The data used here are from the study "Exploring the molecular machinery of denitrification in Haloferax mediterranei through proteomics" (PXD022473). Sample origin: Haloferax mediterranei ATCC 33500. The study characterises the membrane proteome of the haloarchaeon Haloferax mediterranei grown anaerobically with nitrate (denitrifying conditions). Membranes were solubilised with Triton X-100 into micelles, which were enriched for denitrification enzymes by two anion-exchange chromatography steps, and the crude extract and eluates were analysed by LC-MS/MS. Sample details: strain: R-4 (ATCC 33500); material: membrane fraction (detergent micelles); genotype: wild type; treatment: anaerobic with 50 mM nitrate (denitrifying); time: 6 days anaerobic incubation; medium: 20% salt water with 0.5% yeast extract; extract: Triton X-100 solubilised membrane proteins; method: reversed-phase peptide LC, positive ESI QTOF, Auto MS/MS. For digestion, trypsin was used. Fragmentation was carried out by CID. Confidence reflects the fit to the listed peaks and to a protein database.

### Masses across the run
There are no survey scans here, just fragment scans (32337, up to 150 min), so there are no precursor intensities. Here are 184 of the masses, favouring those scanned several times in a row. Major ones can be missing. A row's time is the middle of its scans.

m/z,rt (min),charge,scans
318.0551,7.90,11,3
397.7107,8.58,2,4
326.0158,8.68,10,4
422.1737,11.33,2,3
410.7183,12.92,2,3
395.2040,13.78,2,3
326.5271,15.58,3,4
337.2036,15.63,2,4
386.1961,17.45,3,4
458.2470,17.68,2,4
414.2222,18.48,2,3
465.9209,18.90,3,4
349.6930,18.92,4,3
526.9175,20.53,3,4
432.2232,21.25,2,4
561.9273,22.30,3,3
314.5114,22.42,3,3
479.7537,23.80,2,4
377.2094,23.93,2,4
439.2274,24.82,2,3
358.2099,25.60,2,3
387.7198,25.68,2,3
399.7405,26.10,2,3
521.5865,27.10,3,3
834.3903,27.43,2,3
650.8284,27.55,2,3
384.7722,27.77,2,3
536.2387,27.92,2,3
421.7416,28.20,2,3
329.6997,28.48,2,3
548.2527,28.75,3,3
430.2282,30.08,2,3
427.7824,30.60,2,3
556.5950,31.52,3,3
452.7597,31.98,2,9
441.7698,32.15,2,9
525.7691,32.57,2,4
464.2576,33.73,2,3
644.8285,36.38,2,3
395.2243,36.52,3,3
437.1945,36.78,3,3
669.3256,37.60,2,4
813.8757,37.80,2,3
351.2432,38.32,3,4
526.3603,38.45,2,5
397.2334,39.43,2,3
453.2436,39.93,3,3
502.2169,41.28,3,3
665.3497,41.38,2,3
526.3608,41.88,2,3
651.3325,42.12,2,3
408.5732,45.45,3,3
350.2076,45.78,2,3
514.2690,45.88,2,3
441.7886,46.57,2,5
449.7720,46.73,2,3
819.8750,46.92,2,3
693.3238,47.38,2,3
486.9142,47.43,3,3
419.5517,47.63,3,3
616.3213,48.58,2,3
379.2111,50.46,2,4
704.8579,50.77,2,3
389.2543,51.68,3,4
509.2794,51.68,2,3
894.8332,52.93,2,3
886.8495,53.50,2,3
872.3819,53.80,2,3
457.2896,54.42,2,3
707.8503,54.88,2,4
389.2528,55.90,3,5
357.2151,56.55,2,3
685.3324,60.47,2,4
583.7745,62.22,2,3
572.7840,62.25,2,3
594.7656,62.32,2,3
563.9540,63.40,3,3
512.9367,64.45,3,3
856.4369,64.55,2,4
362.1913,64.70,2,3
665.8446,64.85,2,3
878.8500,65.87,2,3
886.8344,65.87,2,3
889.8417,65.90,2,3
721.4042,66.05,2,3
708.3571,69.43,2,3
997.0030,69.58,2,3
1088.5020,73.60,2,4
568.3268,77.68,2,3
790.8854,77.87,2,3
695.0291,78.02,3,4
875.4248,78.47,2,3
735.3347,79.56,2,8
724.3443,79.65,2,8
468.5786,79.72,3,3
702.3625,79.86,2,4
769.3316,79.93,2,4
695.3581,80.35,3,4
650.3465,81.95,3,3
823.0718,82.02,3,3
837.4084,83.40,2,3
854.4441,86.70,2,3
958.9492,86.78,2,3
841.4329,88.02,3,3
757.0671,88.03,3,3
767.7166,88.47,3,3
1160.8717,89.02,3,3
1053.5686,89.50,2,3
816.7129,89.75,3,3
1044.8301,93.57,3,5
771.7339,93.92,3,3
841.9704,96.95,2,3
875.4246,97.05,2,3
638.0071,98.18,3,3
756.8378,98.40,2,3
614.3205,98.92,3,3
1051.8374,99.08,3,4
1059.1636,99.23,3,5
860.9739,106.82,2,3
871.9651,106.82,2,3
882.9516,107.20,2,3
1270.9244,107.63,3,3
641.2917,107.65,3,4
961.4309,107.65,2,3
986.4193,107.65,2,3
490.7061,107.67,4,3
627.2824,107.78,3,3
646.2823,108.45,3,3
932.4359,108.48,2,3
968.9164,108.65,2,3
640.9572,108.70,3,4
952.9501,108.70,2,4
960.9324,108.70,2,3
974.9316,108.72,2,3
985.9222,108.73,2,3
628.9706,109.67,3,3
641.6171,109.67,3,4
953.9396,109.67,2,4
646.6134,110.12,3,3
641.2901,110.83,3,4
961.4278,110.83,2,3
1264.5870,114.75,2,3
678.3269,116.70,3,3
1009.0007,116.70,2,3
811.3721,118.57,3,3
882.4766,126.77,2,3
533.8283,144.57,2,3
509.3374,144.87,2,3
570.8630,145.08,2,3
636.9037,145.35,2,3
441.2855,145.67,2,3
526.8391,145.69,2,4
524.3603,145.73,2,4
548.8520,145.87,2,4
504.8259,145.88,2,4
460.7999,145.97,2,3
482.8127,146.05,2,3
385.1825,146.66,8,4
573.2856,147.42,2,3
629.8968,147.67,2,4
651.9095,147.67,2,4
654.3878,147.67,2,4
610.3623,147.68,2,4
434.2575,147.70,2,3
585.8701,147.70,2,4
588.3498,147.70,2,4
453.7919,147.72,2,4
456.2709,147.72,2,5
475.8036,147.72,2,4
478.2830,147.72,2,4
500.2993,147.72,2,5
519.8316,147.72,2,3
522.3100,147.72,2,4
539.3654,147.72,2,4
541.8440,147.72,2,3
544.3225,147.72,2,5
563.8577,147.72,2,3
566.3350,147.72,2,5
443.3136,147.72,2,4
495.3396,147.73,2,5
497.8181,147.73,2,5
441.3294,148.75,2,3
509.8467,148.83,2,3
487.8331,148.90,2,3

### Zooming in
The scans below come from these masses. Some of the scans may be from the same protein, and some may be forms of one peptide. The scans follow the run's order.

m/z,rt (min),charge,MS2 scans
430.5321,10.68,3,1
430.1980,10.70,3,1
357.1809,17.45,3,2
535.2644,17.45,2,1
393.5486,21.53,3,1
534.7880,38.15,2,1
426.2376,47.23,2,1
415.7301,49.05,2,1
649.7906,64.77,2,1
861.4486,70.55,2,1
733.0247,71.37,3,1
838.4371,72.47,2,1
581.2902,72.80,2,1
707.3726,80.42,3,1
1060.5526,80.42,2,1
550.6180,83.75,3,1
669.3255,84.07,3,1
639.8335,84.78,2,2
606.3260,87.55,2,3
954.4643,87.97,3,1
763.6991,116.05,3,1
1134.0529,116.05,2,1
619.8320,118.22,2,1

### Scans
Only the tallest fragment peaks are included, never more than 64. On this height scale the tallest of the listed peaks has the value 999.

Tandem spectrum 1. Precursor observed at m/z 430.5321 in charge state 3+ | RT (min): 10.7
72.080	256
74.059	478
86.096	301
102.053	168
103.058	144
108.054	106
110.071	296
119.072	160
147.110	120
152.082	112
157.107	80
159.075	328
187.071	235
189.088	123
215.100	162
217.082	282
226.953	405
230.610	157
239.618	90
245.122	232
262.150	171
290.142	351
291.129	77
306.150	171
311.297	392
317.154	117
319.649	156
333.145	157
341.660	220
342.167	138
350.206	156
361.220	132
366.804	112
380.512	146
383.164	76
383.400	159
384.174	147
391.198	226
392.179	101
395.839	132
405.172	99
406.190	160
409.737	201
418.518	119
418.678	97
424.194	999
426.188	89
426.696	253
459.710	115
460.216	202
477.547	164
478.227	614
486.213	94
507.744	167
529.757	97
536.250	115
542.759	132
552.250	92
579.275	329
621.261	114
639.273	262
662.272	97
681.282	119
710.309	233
Explained peaks: 86.096 immonium L/I, 110.071 immonium H, 157.107 y1-H2O, 159.075 a2, 187.071 b2, 189.088 int. TS, 217.082 int. ES, 230.610 y4-H2O^2, 239.618 y4^2, 245.122 y2-NH3, 262.150 y2, 290.142 y5^2, 391.198 y3, 406.190 b8^2, 424.194 precursor-H2O^3, 460.216 y4-H2O, 478.227 y4, 542.759 y10-H2O^2, 579.275 y5, 621.261 b6-H2O, 639.273 b6, 710.309 b7
Proposed peptide: GESHDLATSESR isolated at M+1 (very high, 99%)

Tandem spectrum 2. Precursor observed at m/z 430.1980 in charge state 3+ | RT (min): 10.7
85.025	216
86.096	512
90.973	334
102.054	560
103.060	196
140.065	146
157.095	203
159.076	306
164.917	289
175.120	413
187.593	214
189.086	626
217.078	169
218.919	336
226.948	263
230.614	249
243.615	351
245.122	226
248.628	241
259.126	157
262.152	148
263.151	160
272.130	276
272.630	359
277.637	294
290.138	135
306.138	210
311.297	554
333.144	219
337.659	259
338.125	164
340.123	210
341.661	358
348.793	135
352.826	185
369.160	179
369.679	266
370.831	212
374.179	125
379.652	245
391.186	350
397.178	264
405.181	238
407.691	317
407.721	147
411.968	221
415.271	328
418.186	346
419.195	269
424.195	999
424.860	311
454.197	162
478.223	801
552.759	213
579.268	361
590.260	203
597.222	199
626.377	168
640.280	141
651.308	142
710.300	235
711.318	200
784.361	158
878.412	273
Explained peaks: 86.096 immonium L/I, 102.054 immonium E, 159.076 a2, 175.120 y1, 230.614 y4-H2O^2, 245.122 y2-NH3, 262.152 y2, 290.138 y5^2, 340.123 int. SHD, 391.186 y3, 397.178 b8-H2O^2, 424.195 precursor-H2O^3, 478.223 y4, 579.268 y5, 710.300 b7, 878.412 y8
Proposed peptide: GESHDLATSESR (high, 90%)

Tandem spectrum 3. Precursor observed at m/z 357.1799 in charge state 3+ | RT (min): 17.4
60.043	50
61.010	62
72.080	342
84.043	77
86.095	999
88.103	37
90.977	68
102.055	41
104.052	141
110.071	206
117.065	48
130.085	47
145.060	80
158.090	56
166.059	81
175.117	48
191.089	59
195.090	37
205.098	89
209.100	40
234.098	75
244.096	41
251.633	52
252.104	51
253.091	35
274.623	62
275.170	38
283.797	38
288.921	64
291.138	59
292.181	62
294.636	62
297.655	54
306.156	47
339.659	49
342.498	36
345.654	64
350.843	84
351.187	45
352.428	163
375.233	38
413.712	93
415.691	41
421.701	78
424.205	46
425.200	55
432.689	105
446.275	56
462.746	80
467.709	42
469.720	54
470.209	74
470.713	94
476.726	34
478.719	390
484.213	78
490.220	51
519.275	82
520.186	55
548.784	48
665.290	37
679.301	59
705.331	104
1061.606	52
Explained peaks: 72.080 immonium V, 84.043 immonium E-H2O, 86.095 immonium L/I, 102.055 immonium E, 104.052 immonium M, 110.071 immonium H, 158.090 y1-NH3, 175.117 y1, 306.156 y2, 421.701 y7^2, 469.720 y9-H2O^2, 470.209 y9-NH3^2, 478.719 y9^2, 519.275 y4, 665.290 b7, 705.331 y6
Proposed peptide: LGGHGENVMR (very high, 99%)

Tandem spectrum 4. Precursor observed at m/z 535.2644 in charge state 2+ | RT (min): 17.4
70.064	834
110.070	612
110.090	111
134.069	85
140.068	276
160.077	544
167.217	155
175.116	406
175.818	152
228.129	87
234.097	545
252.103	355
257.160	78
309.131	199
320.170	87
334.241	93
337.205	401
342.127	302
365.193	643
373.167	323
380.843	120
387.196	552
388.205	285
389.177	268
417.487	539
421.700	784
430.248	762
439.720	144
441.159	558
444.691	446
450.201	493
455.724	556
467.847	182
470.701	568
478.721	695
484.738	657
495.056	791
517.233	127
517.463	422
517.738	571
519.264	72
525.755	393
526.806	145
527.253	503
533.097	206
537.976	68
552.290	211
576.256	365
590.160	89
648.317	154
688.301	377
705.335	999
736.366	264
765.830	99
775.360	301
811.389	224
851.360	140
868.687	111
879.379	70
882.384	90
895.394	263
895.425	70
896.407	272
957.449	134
The same neutral mass as scan 3, at another charge and at about the same time. Shared peaks include scan 3's y1, y4, y6, y7^2 and y9^2.
Explained peaks: 110.070 immonium H, 175.116 y1, 309.131 int. GGHG, 365.193 b4, 388.205 y3-NH3, 421.700 y7^2, 478.721 y9^2, 519.264 y4, 648.317 y5, 688.301 y6-NH3, 705.335 y6, 882.384 y8-NH3, 895.394 b9
Proposed peptide: LGGHGENVMR (very high, 99%)

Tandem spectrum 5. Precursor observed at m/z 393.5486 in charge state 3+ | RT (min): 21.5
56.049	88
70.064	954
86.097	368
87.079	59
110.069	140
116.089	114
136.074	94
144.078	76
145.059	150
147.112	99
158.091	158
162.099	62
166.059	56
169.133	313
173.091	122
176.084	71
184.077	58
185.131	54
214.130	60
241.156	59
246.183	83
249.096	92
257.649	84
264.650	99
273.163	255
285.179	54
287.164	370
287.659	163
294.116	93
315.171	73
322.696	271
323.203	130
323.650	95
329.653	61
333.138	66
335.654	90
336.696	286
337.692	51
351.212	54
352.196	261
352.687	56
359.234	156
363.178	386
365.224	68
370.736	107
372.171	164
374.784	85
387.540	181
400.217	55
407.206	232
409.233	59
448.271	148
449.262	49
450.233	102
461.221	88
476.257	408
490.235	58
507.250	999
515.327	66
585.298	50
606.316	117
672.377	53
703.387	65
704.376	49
Explained peaks: 70.064 immonium P, 86.097 immonium L/I, 110.069 immonium H, 158.091 y1-NH3, 173.091 b3-H2O^2, 287.164 b5^2, 336.696 b6^2, 352.196 y7^2, 363.178 b3, 387.540 precursor-H2O^3, 400.217 y8-NH3^2, 448.271 a4, 450.233 y4, 476.257 b4, 490.235 y5-NH3, 507.250 y5, 606.316 y6, 672.377 b6, 703.387 y7
Proposed peptide: PQHLPVGSSTR (high, 90%)

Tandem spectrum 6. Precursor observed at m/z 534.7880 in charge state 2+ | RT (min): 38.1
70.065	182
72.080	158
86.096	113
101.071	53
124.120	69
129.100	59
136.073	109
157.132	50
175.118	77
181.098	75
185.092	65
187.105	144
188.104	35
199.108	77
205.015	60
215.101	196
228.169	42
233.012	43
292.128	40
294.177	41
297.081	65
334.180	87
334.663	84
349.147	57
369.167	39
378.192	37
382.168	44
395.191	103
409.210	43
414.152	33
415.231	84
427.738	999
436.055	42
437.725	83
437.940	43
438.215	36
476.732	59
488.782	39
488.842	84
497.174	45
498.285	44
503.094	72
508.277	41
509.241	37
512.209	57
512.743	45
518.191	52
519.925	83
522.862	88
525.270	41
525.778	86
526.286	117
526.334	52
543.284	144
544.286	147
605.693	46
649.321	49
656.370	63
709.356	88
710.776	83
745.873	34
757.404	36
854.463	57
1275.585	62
Explained peaks: 70.065 immonium P, 72.080 immonium V, 86.096 immonium L/I, 175.118 y1, 181.098 int. PT-H2O, 187.105 a2, 199.108 int. PT, 215.101 b2, 395.191 b4-H2O, 427.738 y8^2, 476.732 y9-NH3^2, 508.277 b5-H2O, 525.270 y5-H2O, 525.778 precursor-H2O^2, 526.286 b5, 543.284 y5, 656.370 y6, 854.463 y8
Proposed peptide: VDPTLPEAAR (high, 90%)

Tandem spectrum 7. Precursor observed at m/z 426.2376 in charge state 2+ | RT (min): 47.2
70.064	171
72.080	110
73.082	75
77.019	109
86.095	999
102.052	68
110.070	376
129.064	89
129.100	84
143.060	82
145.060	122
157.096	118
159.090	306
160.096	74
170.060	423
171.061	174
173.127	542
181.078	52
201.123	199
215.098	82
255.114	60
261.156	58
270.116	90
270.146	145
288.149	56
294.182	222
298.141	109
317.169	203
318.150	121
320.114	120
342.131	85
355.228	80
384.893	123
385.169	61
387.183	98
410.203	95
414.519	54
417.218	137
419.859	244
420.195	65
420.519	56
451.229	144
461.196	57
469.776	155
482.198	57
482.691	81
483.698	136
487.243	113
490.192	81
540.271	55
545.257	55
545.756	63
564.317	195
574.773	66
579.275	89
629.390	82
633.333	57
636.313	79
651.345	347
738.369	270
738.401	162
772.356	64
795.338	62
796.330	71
Explained peaks: 86.095 immonium L/I, 173.127 a2, 201.123 b2, 270.146 b3-H2O, 317.169 y5-H2O^2, 451.229 y3, 564.317 y4, 633.333 y5-H2O, 651.345 y5
Proposed peptide: LSSLFER (moderate, 75%); alternatively another sequence or form (very low, 25%)

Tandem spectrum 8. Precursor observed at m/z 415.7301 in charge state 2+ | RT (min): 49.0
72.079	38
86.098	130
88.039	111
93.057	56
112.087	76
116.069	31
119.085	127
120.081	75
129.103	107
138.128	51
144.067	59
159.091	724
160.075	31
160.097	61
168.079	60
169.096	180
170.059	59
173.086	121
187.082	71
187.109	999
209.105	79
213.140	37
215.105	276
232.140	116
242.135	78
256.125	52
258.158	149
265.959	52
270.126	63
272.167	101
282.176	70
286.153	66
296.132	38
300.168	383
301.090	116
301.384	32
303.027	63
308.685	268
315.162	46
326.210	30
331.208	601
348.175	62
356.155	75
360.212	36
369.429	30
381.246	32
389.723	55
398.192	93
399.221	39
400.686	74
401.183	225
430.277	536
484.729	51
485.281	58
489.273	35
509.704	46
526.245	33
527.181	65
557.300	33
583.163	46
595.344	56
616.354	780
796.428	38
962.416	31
Explained peaks: 72.079 immonium V, 88.039 a1, 112.087 immonium R-NH3, 159.091 immonium W, 187.109 a2, 215.105 b2, 232.140 y2, 258.158 int. VW-CO, 286.153 int. VW, 300.168 y5-NH3^2, 308.685 y5^2, 331.208 y3, 401.183 b3, 430.277 y4, 616.354 y5
Proposed peptide: DVWVVGR (moderate, 75%); alternatively another sequence or form (very low, 25%)

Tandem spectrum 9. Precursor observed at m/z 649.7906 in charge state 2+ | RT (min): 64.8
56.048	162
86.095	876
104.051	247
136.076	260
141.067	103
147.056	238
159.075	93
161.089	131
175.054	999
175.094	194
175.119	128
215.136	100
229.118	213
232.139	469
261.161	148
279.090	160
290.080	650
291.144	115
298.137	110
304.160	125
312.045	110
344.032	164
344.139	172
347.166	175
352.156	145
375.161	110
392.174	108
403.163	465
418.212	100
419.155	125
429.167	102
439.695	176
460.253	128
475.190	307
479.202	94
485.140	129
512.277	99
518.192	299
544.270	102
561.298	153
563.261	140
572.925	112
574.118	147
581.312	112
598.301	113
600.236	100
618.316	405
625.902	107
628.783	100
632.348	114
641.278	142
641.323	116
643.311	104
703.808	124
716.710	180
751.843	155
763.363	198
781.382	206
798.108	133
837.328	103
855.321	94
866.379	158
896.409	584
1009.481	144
Explained peaks: 86.095 immonium L/I, 104.051 immonium M, 136.076 immonium Y, 141.067 int. GT-H2O, 159.075 int. GT, 175.054 b1, 175.119 y1, 215.136 int. TL, 229.118 int. DL, 232.139 y2, 290.080 b2, 347.166 y3, 403.163 b3, 460.253 y4, 518.192 b4, 544.270 y5-NH3, 561.298 y5, 618.316 y6, 641.278 precursor-NH3^2, 763.363 y7-H2O, 781.382 y7, 896.409 y8, 1009.481 y9
Proposed peptide: [Carbamyl]-MDLDYGTLDGR (high, 90%)

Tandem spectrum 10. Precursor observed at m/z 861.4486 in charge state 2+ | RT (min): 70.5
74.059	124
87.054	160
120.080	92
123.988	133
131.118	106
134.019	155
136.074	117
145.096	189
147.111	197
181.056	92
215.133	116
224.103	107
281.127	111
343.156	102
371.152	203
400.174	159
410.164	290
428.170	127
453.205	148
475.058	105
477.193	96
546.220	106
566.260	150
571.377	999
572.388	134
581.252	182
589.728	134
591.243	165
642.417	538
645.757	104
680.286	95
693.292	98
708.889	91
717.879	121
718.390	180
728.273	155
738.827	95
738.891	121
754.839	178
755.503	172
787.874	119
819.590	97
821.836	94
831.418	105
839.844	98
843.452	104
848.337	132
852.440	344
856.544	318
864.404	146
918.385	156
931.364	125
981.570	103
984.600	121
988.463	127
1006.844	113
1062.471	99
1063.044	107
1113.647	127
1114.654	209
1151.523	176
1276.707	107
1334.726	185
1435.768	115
Explained peaks: 74.059 immonium T, 136.074 immonium Y, 147.111 y1, 371.152 b4-H2O, 428.170 b5-H2O, 571.377 y5, 591.243 b6-H2O, 642.417 y6, 708.889 y13-H2O^2, 717.879 y13^2, 755.503 y7, 848.337 b8-H2O, 852.440 precursor-H2O^2, 856.544 y8, 984.600 y9, 1062.471 b10-H2O, 1113.647 y10, 1151.523 b11, 1276.707 y11
Proposed peptide: ESATGYEQTLAPTLLK (very high, 99%)

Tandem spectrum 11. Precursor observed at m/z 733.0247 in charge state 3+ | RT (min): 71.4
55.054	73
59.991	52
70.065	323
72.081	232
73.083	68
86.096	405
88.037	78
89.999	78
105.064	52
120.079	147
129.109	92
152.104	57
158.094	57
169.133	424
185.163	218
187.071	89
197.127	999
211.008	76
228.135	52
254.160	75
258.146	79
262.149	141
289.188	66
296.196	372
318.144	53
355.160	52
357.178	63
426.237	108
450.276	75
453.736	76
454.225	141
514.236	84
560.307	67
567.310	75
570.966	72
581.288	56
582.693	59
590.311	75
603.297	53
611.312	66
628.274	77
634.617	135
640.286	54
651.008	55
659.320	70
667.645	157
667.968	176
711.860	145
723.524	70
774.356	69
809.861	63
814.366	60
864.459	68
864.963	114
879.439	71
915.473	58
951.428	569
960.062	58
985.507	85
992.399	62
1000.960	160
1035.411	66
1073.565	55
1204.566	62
Explained peaks: 70.065 immonium P, 72.081 immonium V, 86.096 immonium L/I, 158.094 y1-NH3, 169.133 a2, 187.071 int. AD, 197.127 b2, 262.149 y2, 296.196 b3, 355.160 int. PADA, 357.178 int. ADAV, 454.225 int. PADAV, 514.236 y4, 567.310 int. PADAVI, 634.617 y17^3, 667.645 y18^3, 774.356 y13^2, 809.861 y14^2, 951.428 y17^2, 1000.960 y18^2
Proposed peptide: PVVPADAVISC[Carbamidomethyl]TAC[Carbamidomethyl]LEHDSR (low, 45%); alternatively another sequence or form (low, 55%)

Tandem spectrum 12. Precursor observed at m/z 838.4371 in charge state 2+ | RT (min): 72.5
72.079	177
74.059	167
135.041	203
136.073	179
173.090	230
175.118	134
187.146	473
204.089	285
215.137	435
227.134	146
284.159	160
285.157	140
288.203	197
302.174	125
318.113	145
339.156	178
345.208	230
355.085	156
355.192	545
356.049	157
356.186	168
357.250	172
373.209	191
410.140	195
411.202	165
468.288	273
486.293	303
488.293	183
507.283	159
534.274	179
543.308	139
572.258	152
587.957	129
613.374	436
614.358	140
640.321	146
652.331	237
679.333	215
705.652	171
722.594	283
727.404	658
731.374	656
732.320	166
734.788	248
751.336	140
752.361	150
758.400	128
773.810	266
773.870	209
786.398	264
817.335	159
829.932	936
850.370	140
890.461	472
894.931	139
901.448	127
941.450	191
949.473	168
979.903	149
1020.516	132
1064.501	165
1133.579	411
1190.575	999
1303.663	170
Explained peaks: 74.059 a1, 136.073 immonium Y, 175.118 y1, 187.146 a2, 215.137 b2, 284.159 b3-H2O, 285.157 int. LGN, 288.203 y2, 302.174 b3, 355.192 b4-H2O, 373.209 b4, 468.288 b5-H2O, 486.293 b5, 543.308 b6, 613.374 y5, 640.321 b7-NH3, 652.331 y11^2, 679.333 y12-NH3^2, 727.404 y6, 731.374 y13^2, 758.400 a8, 786.398 b8, 829.932 precursor-NH3^2, 890.461 y7, 949.473 b9, 1133.579 y9, 1190.575 y10, 1303.663 y11
Proposed peptide: TLSALGNEYNPDILR (very high, 99%)

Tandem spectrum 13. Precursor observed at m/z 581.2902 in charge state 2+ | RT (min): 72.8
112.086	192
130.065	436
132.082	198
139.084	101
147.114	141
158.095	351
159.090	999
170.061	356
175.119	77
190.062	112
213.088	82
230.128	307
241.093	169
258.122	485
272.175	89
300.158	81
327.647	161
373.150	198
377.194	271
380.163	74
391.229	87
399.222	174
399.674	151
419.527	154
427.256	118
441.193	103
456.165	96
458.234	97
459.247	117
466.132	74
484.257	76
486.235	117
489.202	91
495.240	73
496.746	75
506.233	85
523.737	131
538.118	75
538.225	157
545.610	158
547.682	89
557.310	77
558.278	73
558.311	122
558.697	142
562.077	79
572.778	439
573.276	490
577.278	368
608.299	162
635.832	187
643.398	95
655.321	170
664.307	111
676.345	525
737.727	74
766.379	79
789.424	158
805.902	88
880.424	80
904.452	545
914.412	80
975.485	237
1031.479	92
Explained peaks: 112.086 immonium R-NH3, 158.095 y1-NH3, 159.090 immonium W, 175.119 y1, 230.128 a2, 258.122 b2, 373.150 b3, 377.194 y3, 399.222 int. ADIV, 486.235 b4, 506.233 y4, 572.778 precursor-NH3^2, 573.276 precursor-NH3^2 13C, 577.278 y5, 676.345 y6, 789.424 y7, 904.452 y8, 975.485 y9
Proposed peptide: WADIVAEMAR (very high, 99%)

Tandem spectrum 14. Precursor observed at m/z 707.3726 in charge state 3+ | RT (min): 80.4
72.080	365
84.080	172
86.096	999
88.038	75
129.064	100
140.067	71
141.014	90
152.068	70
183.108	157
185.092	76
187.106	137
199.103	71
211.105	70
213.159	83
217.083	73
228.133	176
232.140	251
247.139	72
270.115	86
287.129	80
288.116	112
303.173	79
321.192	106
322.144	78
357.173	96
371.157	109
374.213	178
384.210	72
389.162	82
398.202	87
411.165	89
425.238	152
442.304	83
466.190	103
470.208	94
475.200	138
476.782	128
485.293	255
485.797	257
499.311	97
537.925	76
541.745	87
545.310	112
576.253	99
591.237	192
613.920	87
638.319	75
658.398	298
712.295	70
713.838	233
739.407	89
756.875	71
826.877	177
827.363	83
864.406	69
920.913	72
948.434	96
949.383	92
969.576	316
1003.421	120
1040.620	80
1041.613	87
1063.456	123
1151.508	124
Relative to scan 10, this peptide measures about 398.21 Da heavier. Shared peaks include scan 10's b11. Shifted by that mass: that scan's y5 to 969.576 (y9 here), y6 to 1040.620 (y10 here).
Explained peaks: 86.096 immonium L/I, 129.064 int. AG, 217.083 b2, 232.140 y2, 288.116 b3, 303.173 y3, 321.192 y6-NH3^2, 371.157 b4-H2O, 374.213 y4, 389.162 b4, 476.782 y9-NH3^2, 485.293 y9^2, 485.797 y9^2 13C, 545.310 y5, 591.237 b6-H2O, 658.398 y6, 949.383 b9-H2O, 969.576 y9, 1040.620 y10, 1063.456 b10-NH3, 1151.508 b11
Proposed peptide: ESATGYEQTLAPTLLK[Carbamyl]AAGR (high, 90%)

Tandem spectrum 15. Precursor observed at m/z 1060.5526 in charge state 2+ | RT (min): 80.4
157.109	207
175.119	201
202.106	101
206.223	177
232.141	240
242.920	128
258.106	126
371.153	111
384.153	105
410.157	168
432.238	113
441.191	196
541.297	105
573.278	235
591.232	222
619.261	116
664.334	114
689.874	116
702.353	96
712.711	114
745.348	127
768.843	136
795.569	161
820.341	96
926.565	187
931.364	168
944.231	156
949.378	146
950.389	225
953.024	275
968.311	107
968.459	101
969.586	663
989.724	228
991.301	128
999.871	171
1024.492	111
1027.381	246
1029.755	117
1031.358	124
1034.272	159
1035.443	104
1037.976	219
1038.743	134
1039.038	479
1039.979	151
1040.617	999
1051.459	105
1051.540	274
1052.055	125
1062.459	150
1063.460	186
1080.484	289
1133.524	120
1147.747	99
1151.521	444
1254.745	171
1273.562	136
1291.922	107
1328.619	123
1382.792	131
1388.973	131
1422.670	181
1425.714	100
Explained peaks: 157.109 y1-H2O, 175.119 y1, 232.141 y2, 371.153 b4-H2O, 591.232 b6-H2O, 949.378 b9-H2O, 950.389 b9-NH3, 969.586 y9, 1040.617 y10, 1051.540 precursor-H2O^2, 1052.055 precursor-NH3^2, 1062.459 b10-H2O, 1063.460 b10-NH3, 1080.484 b10, 1133.524 b11-H2O, 1151.521 b11, 1254.745 y12, 1382.792 y13
Proposed peptide: ESATGYEQTLAPTLLK[Carbamyl]AAGR (very low, 35%); alternatively another sequence or form (moderate, 65%)

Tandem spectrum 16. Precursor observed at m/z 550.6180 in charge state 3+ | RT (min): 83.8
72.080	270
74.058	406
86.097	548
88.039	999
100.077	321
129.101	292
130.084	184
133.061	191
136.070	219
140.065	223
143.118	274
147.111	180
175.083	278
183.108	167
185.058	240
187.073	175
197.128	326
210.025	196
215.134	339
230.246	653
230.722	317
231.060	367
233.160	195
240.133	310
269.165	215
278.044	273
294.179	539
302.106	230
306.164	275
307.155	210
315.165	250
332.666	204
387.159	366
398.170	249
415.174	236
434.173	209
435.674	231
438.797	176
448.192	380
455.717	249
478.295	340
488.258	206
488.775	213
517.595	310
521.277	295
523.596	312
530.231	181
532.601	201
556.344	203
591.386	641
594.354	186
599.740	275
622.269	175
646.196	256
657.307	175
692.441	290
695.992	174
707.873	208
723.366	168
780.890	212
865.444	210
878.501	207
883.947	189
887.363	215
Explained peaks: 74.058 y1^2, 86.097 immonium L/I, 88.039 immonium D, 129.101 y1-H2O, 130.084 y1-NH3, 147.111 y1, 294.179 y2, 315.165 int. AKD, 435.674 b8-NH3^2, 478.295 y4, 488.258 y9-H2O^2, 530.231 b10^2, 591.386 y5, 657.307 b6, 692.441 y6, 878.501 y8, 887.363 b8
Proposed peptide: [Carbamyl]-EAKDGIDDATLALFK (low, 40%); alternatively EAK[Carbamyl]DGIDDATLALFK (very low, 35%); alternatively another sequence or form (very low, 25%)
These differ only in where the modification sits.

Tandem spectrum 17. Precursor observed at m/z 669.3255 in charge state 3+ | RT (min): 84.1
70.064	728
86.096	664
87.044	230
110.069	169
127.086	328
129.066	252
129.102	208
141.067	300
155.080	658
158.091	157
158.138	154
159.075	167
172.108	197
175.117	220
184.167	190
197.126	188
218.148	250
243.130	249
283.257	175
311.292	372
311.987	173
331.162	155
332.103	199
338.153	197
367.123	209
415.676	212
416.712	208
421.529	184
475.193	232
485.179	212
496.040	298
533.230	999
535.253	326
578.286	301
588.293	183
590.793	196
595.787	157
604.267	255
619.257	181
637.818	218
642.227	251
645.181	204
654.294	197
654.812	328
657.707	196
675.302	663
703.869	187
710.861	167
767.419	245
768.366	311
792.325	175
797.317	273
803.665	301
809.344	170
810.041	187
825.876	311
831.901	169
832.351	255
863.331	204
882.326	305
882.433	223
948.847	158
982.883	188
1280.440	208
Explained peaks: 70.064 immonium P, 86.096 immonium L/I, 158.091 y1-NH3, 175.117 y1, 243.130 b2, 338.153 y7^2, 533.230 y5, 604.267 y6, 675.302 y7, 710.861 y14^2, 768.366 y15^2, 825.876 y16^2, 882.433 y17^2
Proposed peptide: EILDDIDAPTIIAAGDADR with a sodium ion in place of a proton (+21.982 Da); the site is not settled (low, 40%); alternatively another sequence or form (low, 60%)

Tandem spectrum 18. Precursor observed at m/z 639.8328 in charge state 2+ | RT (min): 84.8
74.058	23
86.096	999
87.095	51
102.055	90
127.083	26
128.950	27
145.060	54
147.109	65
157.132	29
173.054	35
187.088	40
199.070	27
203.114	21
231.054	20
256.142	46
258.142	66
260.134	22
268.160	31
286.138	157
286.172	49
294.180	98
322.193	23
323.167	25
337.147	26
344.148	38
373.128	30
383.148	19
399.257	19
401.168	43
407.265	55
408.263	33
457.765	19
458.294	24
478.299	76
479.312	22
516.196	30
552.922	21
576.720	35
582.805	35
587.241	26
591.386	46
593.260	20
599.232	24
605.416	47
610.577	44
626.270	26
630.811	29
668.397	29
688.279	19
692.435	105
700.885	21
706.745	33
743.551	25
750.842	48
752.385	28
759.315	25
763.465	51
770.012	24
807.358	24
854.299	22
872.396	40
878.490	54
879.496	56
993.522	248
Explained peaks: 74.058 immonium T, 86.096 immonium L/I, 145.060 a2, 173.054 b2, 258.142 a3, 286.138 b3, 294.180 y2, 399.257 int. TLAL, 401.168 b4, 407.265 y3, 478.299 y4, 516.196 b5, 587.241 b6, 591.386 y5, 688.279 b7, 692.435 y6, 763.465 y7, 872.396 b9, 878.490 y8, 879.496 y8 13C, 993.522 y9
Proposed peptide: DGIDDATLALFK (very high, 99%)

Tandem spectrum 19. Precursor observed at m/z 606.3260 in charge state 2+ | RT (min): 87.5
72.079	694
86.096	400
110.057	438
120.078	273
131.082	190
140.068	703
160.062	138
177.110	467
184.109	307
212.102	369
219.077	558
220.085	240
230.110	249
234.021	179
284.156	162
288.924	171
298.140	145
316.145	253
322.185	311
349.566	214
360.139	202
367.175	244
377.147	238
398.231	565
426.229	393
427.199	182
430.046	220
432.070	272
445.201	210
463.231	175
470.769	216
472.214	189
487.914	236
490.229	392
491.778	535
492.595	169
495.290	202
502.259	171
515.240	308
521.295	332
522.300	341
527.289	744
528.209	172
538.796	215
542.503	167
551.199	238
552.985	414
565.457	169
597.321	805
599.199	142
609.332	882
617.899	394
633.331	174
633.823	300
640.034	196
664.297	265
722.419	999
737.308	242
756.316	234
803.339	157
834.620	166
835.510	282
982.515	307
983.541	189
Explained peaks: 86.096 immonium L/I, 120.078 immonium F, 131.082 a2, 212.102 b3-H2O, 230.110 b3, 322.185 y2, 377.147 b4, 472.214 b5-H2O, 490.229 b5, 491.778 y8^2, 495.290 y9-CH4SO^2, 522.300 y4, 527.289 y9^2, 597.321 precursor-H2O^2, 609.332 y5, 722.419 y6, 835.510 y7
Proposed peptide: GTAM[Oxidation]ILSSLFR (very high, 99%)

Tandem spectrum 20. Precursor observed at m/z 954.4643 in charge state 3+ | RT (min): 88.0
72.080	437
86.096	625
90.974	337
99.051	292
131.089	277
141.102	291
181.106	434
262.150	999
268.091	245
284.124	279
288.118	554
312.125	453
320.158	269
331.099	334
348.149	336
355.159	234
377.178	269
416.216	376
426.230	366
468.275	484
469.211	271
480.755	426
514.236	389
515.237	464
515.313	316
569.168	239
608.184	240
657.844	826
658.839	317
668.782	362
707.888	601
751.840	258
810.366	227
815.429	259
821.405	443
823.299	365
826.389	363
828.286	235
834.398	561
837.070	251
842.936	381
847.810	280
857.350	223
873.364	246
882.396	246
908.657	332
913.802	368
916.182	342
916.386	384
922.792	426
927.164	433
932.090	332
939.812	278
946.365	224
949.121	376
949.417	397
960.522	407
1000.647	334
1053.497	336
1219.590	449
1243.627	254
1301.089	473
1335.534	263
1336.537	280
Explained peaks: 72.080 immonium V, 86.096 immonium L/I, 262.150 y2, 284.124 int. PAD, 355.159 int. PADA, 377.178 y3, 514.236 y4, 657.844 b12^2, 916.386 y7, 960.522 b8, 1053.497 b19^2, 1243.627 b11, 1335.534 y11, 1336.537 y11 13C
Proposed peptide: FVDFRPVVPADAVISC[Carbamidomethyl]TAC[Carbamidomethyl]LEHDSR (high, 90%)

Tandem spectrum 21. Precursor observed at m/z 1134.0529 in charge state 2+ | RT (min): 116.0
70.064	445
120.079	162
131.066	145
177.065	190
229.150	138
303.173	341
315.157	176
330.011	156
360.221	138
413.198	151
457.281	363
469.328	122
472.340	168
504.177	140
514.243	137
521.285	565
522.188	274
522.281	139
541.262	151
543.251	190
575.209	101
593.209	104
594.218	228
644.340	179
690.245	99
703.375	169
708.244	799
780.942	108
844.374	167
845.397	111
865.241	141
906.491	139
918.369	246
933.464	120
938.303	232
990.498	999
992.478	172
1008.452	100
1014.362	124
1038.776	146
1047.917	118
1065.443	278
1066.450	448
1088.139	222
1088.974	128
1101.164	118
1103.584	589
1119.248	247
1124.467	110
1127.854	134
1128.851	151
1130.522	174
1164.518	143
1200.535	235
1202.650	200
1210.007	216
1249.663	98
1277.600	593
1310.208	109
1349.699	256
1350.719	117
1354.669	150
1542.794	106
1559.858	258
Explained peaks: 70.064 immonium P, 120.079 immonium F, 303.173 y2, 457.281 int. PLFV, 504.177 b5-H2O, 521.285 y4, 522.188 b5, 541.262 int. PGLSDA, 575.209 b6-H2O, 593.209 b6, 690.245 b7-H2O, 708.244 b7, 918.369 b9, 990.498 y9, 1065.443 b10, 1103.584 y10, 1164.518 b11, 1202.650 y11, 1277.600 b12, 1349.699 y12, 1559.858 y14
Proposed peptide: FGDSDADPLFVLPGLSDAFQR (high, 90%)

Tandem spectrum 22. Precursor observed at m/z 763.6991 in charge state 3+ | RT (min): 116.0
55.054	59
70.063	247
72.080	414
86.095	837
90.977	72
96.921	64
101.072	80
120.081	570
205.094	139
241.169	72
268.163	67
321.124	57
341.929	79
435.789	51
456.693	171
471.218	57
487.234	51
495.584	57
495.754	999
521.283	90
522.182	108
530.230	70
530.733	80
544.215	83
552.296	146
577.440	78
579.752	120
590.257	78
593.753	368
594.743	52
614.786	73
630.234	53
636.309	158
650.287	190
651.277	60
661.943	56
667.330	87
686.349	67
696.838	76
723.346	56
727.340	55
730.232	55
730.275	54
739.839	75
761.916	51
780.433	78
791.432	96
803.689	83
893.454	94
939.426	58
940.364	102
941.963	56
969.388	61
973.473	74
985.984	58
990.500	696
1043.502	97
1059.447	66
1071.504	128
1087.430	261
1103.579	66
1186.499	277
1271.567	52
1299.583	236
Against scan 21, the neutral mass is about 21.98 Da heavier. Shared peaks include that scan's b5, y4, y9 and y10. Shifted by that mass: that scan's b7 to 730.232, b9 to 940.364, b10 to 1087.430, b11 to 1186.499, b12 to 1299.583.
Explained peaks: 70.063 immonium P, 72.080 immonium V, 86.095 immonium L/I, 101.072 immonium Q, 120.081 immonium F, 205.094 b2, 268.163 int. LPG, 487.234 y9-NH3^2, 495.754 y9^2, 521.283 y4, 522.182 b5, 552.296 y10^2, 636.309 y5, 723.346 y6, 730.232 b7, 780.433 y14^2, 893.454 y8, 940.364 b9, 941.963 y17^2, 973.473 y9-NH3, 990.500 y9, 1071.504 y20^2, 1087.430 b10, 1103.579 y10, 1186.499 b11, 1299.583 b12
Proposed peptide: FGDSDADPLFVLPGLSDAFQR and a sodium ion in place of a proton (+21.982 Da), position not fixed by the fragments (high, 90%)

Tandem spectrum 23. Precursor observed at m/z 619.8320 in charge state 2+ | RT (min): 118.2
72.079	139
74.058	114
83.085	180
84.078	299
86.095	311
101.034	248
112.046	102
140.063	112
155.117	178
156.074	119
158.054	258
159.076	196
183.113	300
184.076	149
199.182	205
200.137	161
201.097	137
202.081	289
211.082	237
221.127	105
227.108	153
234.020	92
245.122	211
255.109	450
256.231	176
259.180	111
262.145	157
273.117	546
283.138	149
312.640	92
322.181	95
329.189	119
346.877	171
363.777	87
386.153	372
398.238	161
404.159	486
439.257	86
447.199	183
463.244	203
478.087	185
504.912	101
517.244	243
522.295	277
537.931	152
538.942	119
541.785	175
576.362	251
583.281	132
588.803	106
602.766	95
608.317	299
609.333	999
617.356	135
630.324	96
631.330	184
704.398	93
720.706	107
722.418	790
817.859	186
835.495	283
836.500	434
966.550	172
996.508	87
Against scan 19, the neutral mass is about 27.01 Da heavier. Shared peaks include scan 19's y2, y4, y5, y6 and y7. Shifted by that mass: scan 19's b4 to 404.159, b5 to 517.244.
Explained peaks: 74.058 immonium T, 86.095 immonium L/I, 101.034 b1, 202.081 b2, 245.122 a3, 255.109 b3-H2O, 273.117 b3, 322.181 y2, 386.153 b4-H2O, 404.159 b4, 517.244 b5, 522.295 y4, 609.333 y5, 630.324 b6, 704.398 y6-H2O, 722.418 y6, 835.495 y7, 966.550 y8
Proposed peptide: [Carbamyl]-GTAMILSSLFR (high, 85%); alternatively another sequence or form (very low, 15%)

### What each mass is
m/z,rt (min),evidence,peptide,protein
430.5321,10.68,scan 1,GESHDLATSESR isolated at M+1,hydD
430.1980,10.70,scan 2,GESHDLATSESR,hydD
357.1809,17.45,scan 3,LGGHGENVMR,hydD
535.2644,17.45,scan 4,LGGHGENVMR,hydD
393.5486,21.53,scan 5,PQHLPVGSSTR,hydD
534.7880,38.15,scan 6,VDPTLPEAAR,sfuB
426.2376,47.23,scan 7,LSSLFER (uncertain),"sfuB, if the peptide is right"
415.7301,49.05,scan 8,DVWVVGR (uncertain),"hydD, if the peptide is right"
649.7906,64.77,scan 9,[Carbamyl]-MDLDYGTLDGR,hydD
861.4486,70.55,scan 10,ESATGYEQTLAPTLLK,hydD
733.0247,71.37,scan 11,PVVPADAVISC[Carbamidomethyl]TAC[Carbamidomethyl]LEHDSR (only a guess),"hydD, if the peptide is right"
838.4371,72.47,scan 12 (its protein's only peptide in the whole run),TLSALGNEYNPDILR,arsR (rests on one peptide)
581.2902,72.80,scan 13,WADIVAEMAR,hydD
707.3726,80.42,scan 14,ESATGYEQTLAPTLLK[Carbamyl]AAGR,hydD
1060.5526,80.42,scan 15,ESATGYEQTLAPTLLK[Carbamyl]AAGR (only a guess),"hydD, if the peptide is right"
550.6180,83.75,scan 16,[Carbamyl]-EAKDGIDDATLALFK (only a guess),"hydD, if the peptide is right"
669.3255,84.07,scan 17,EILDDIDAPTIIAAGDADR + a sodium ion in place of a proton (+21.982 Da) (site open) (only a guess),"hydD, if the peptide is right"
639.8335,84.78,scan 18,DGIDDATLALFK,hydD
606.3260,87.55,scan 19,GTAM[Oxidation]ILSSLFR,hydD
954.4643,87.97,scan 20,FVDFRPVVPADAVISC[Carbamidomethyl]TAC[Carbamidomethyl]LEHDSR,hydD
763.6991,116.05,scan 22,FGDSDADPLFVLPGLSDAFQR with a sodium ion in place of a proton (+21.982 Da) (unlocalised),hydD
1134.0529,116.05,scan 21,FGDSDADPLFVLPGLSDAFQR,hydD
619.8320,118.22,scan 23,[Carbamyl]-GTAMILSSLFR,hydD

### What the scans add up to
- Scans 1, 2, 3, 4, 5, 9, 10, 13, 14, 18, 19, 20, 21, 22 and 23: 11 peptides of Alpha/beta hydrolase (hydD, I3R523). These scans cover residues 1-11, 17-37, 43-53, 66-76, 129-138, 149-203 and 234-257 of its 277 residues. Scans 8, 11, 15, 16 and 17 may belong here too.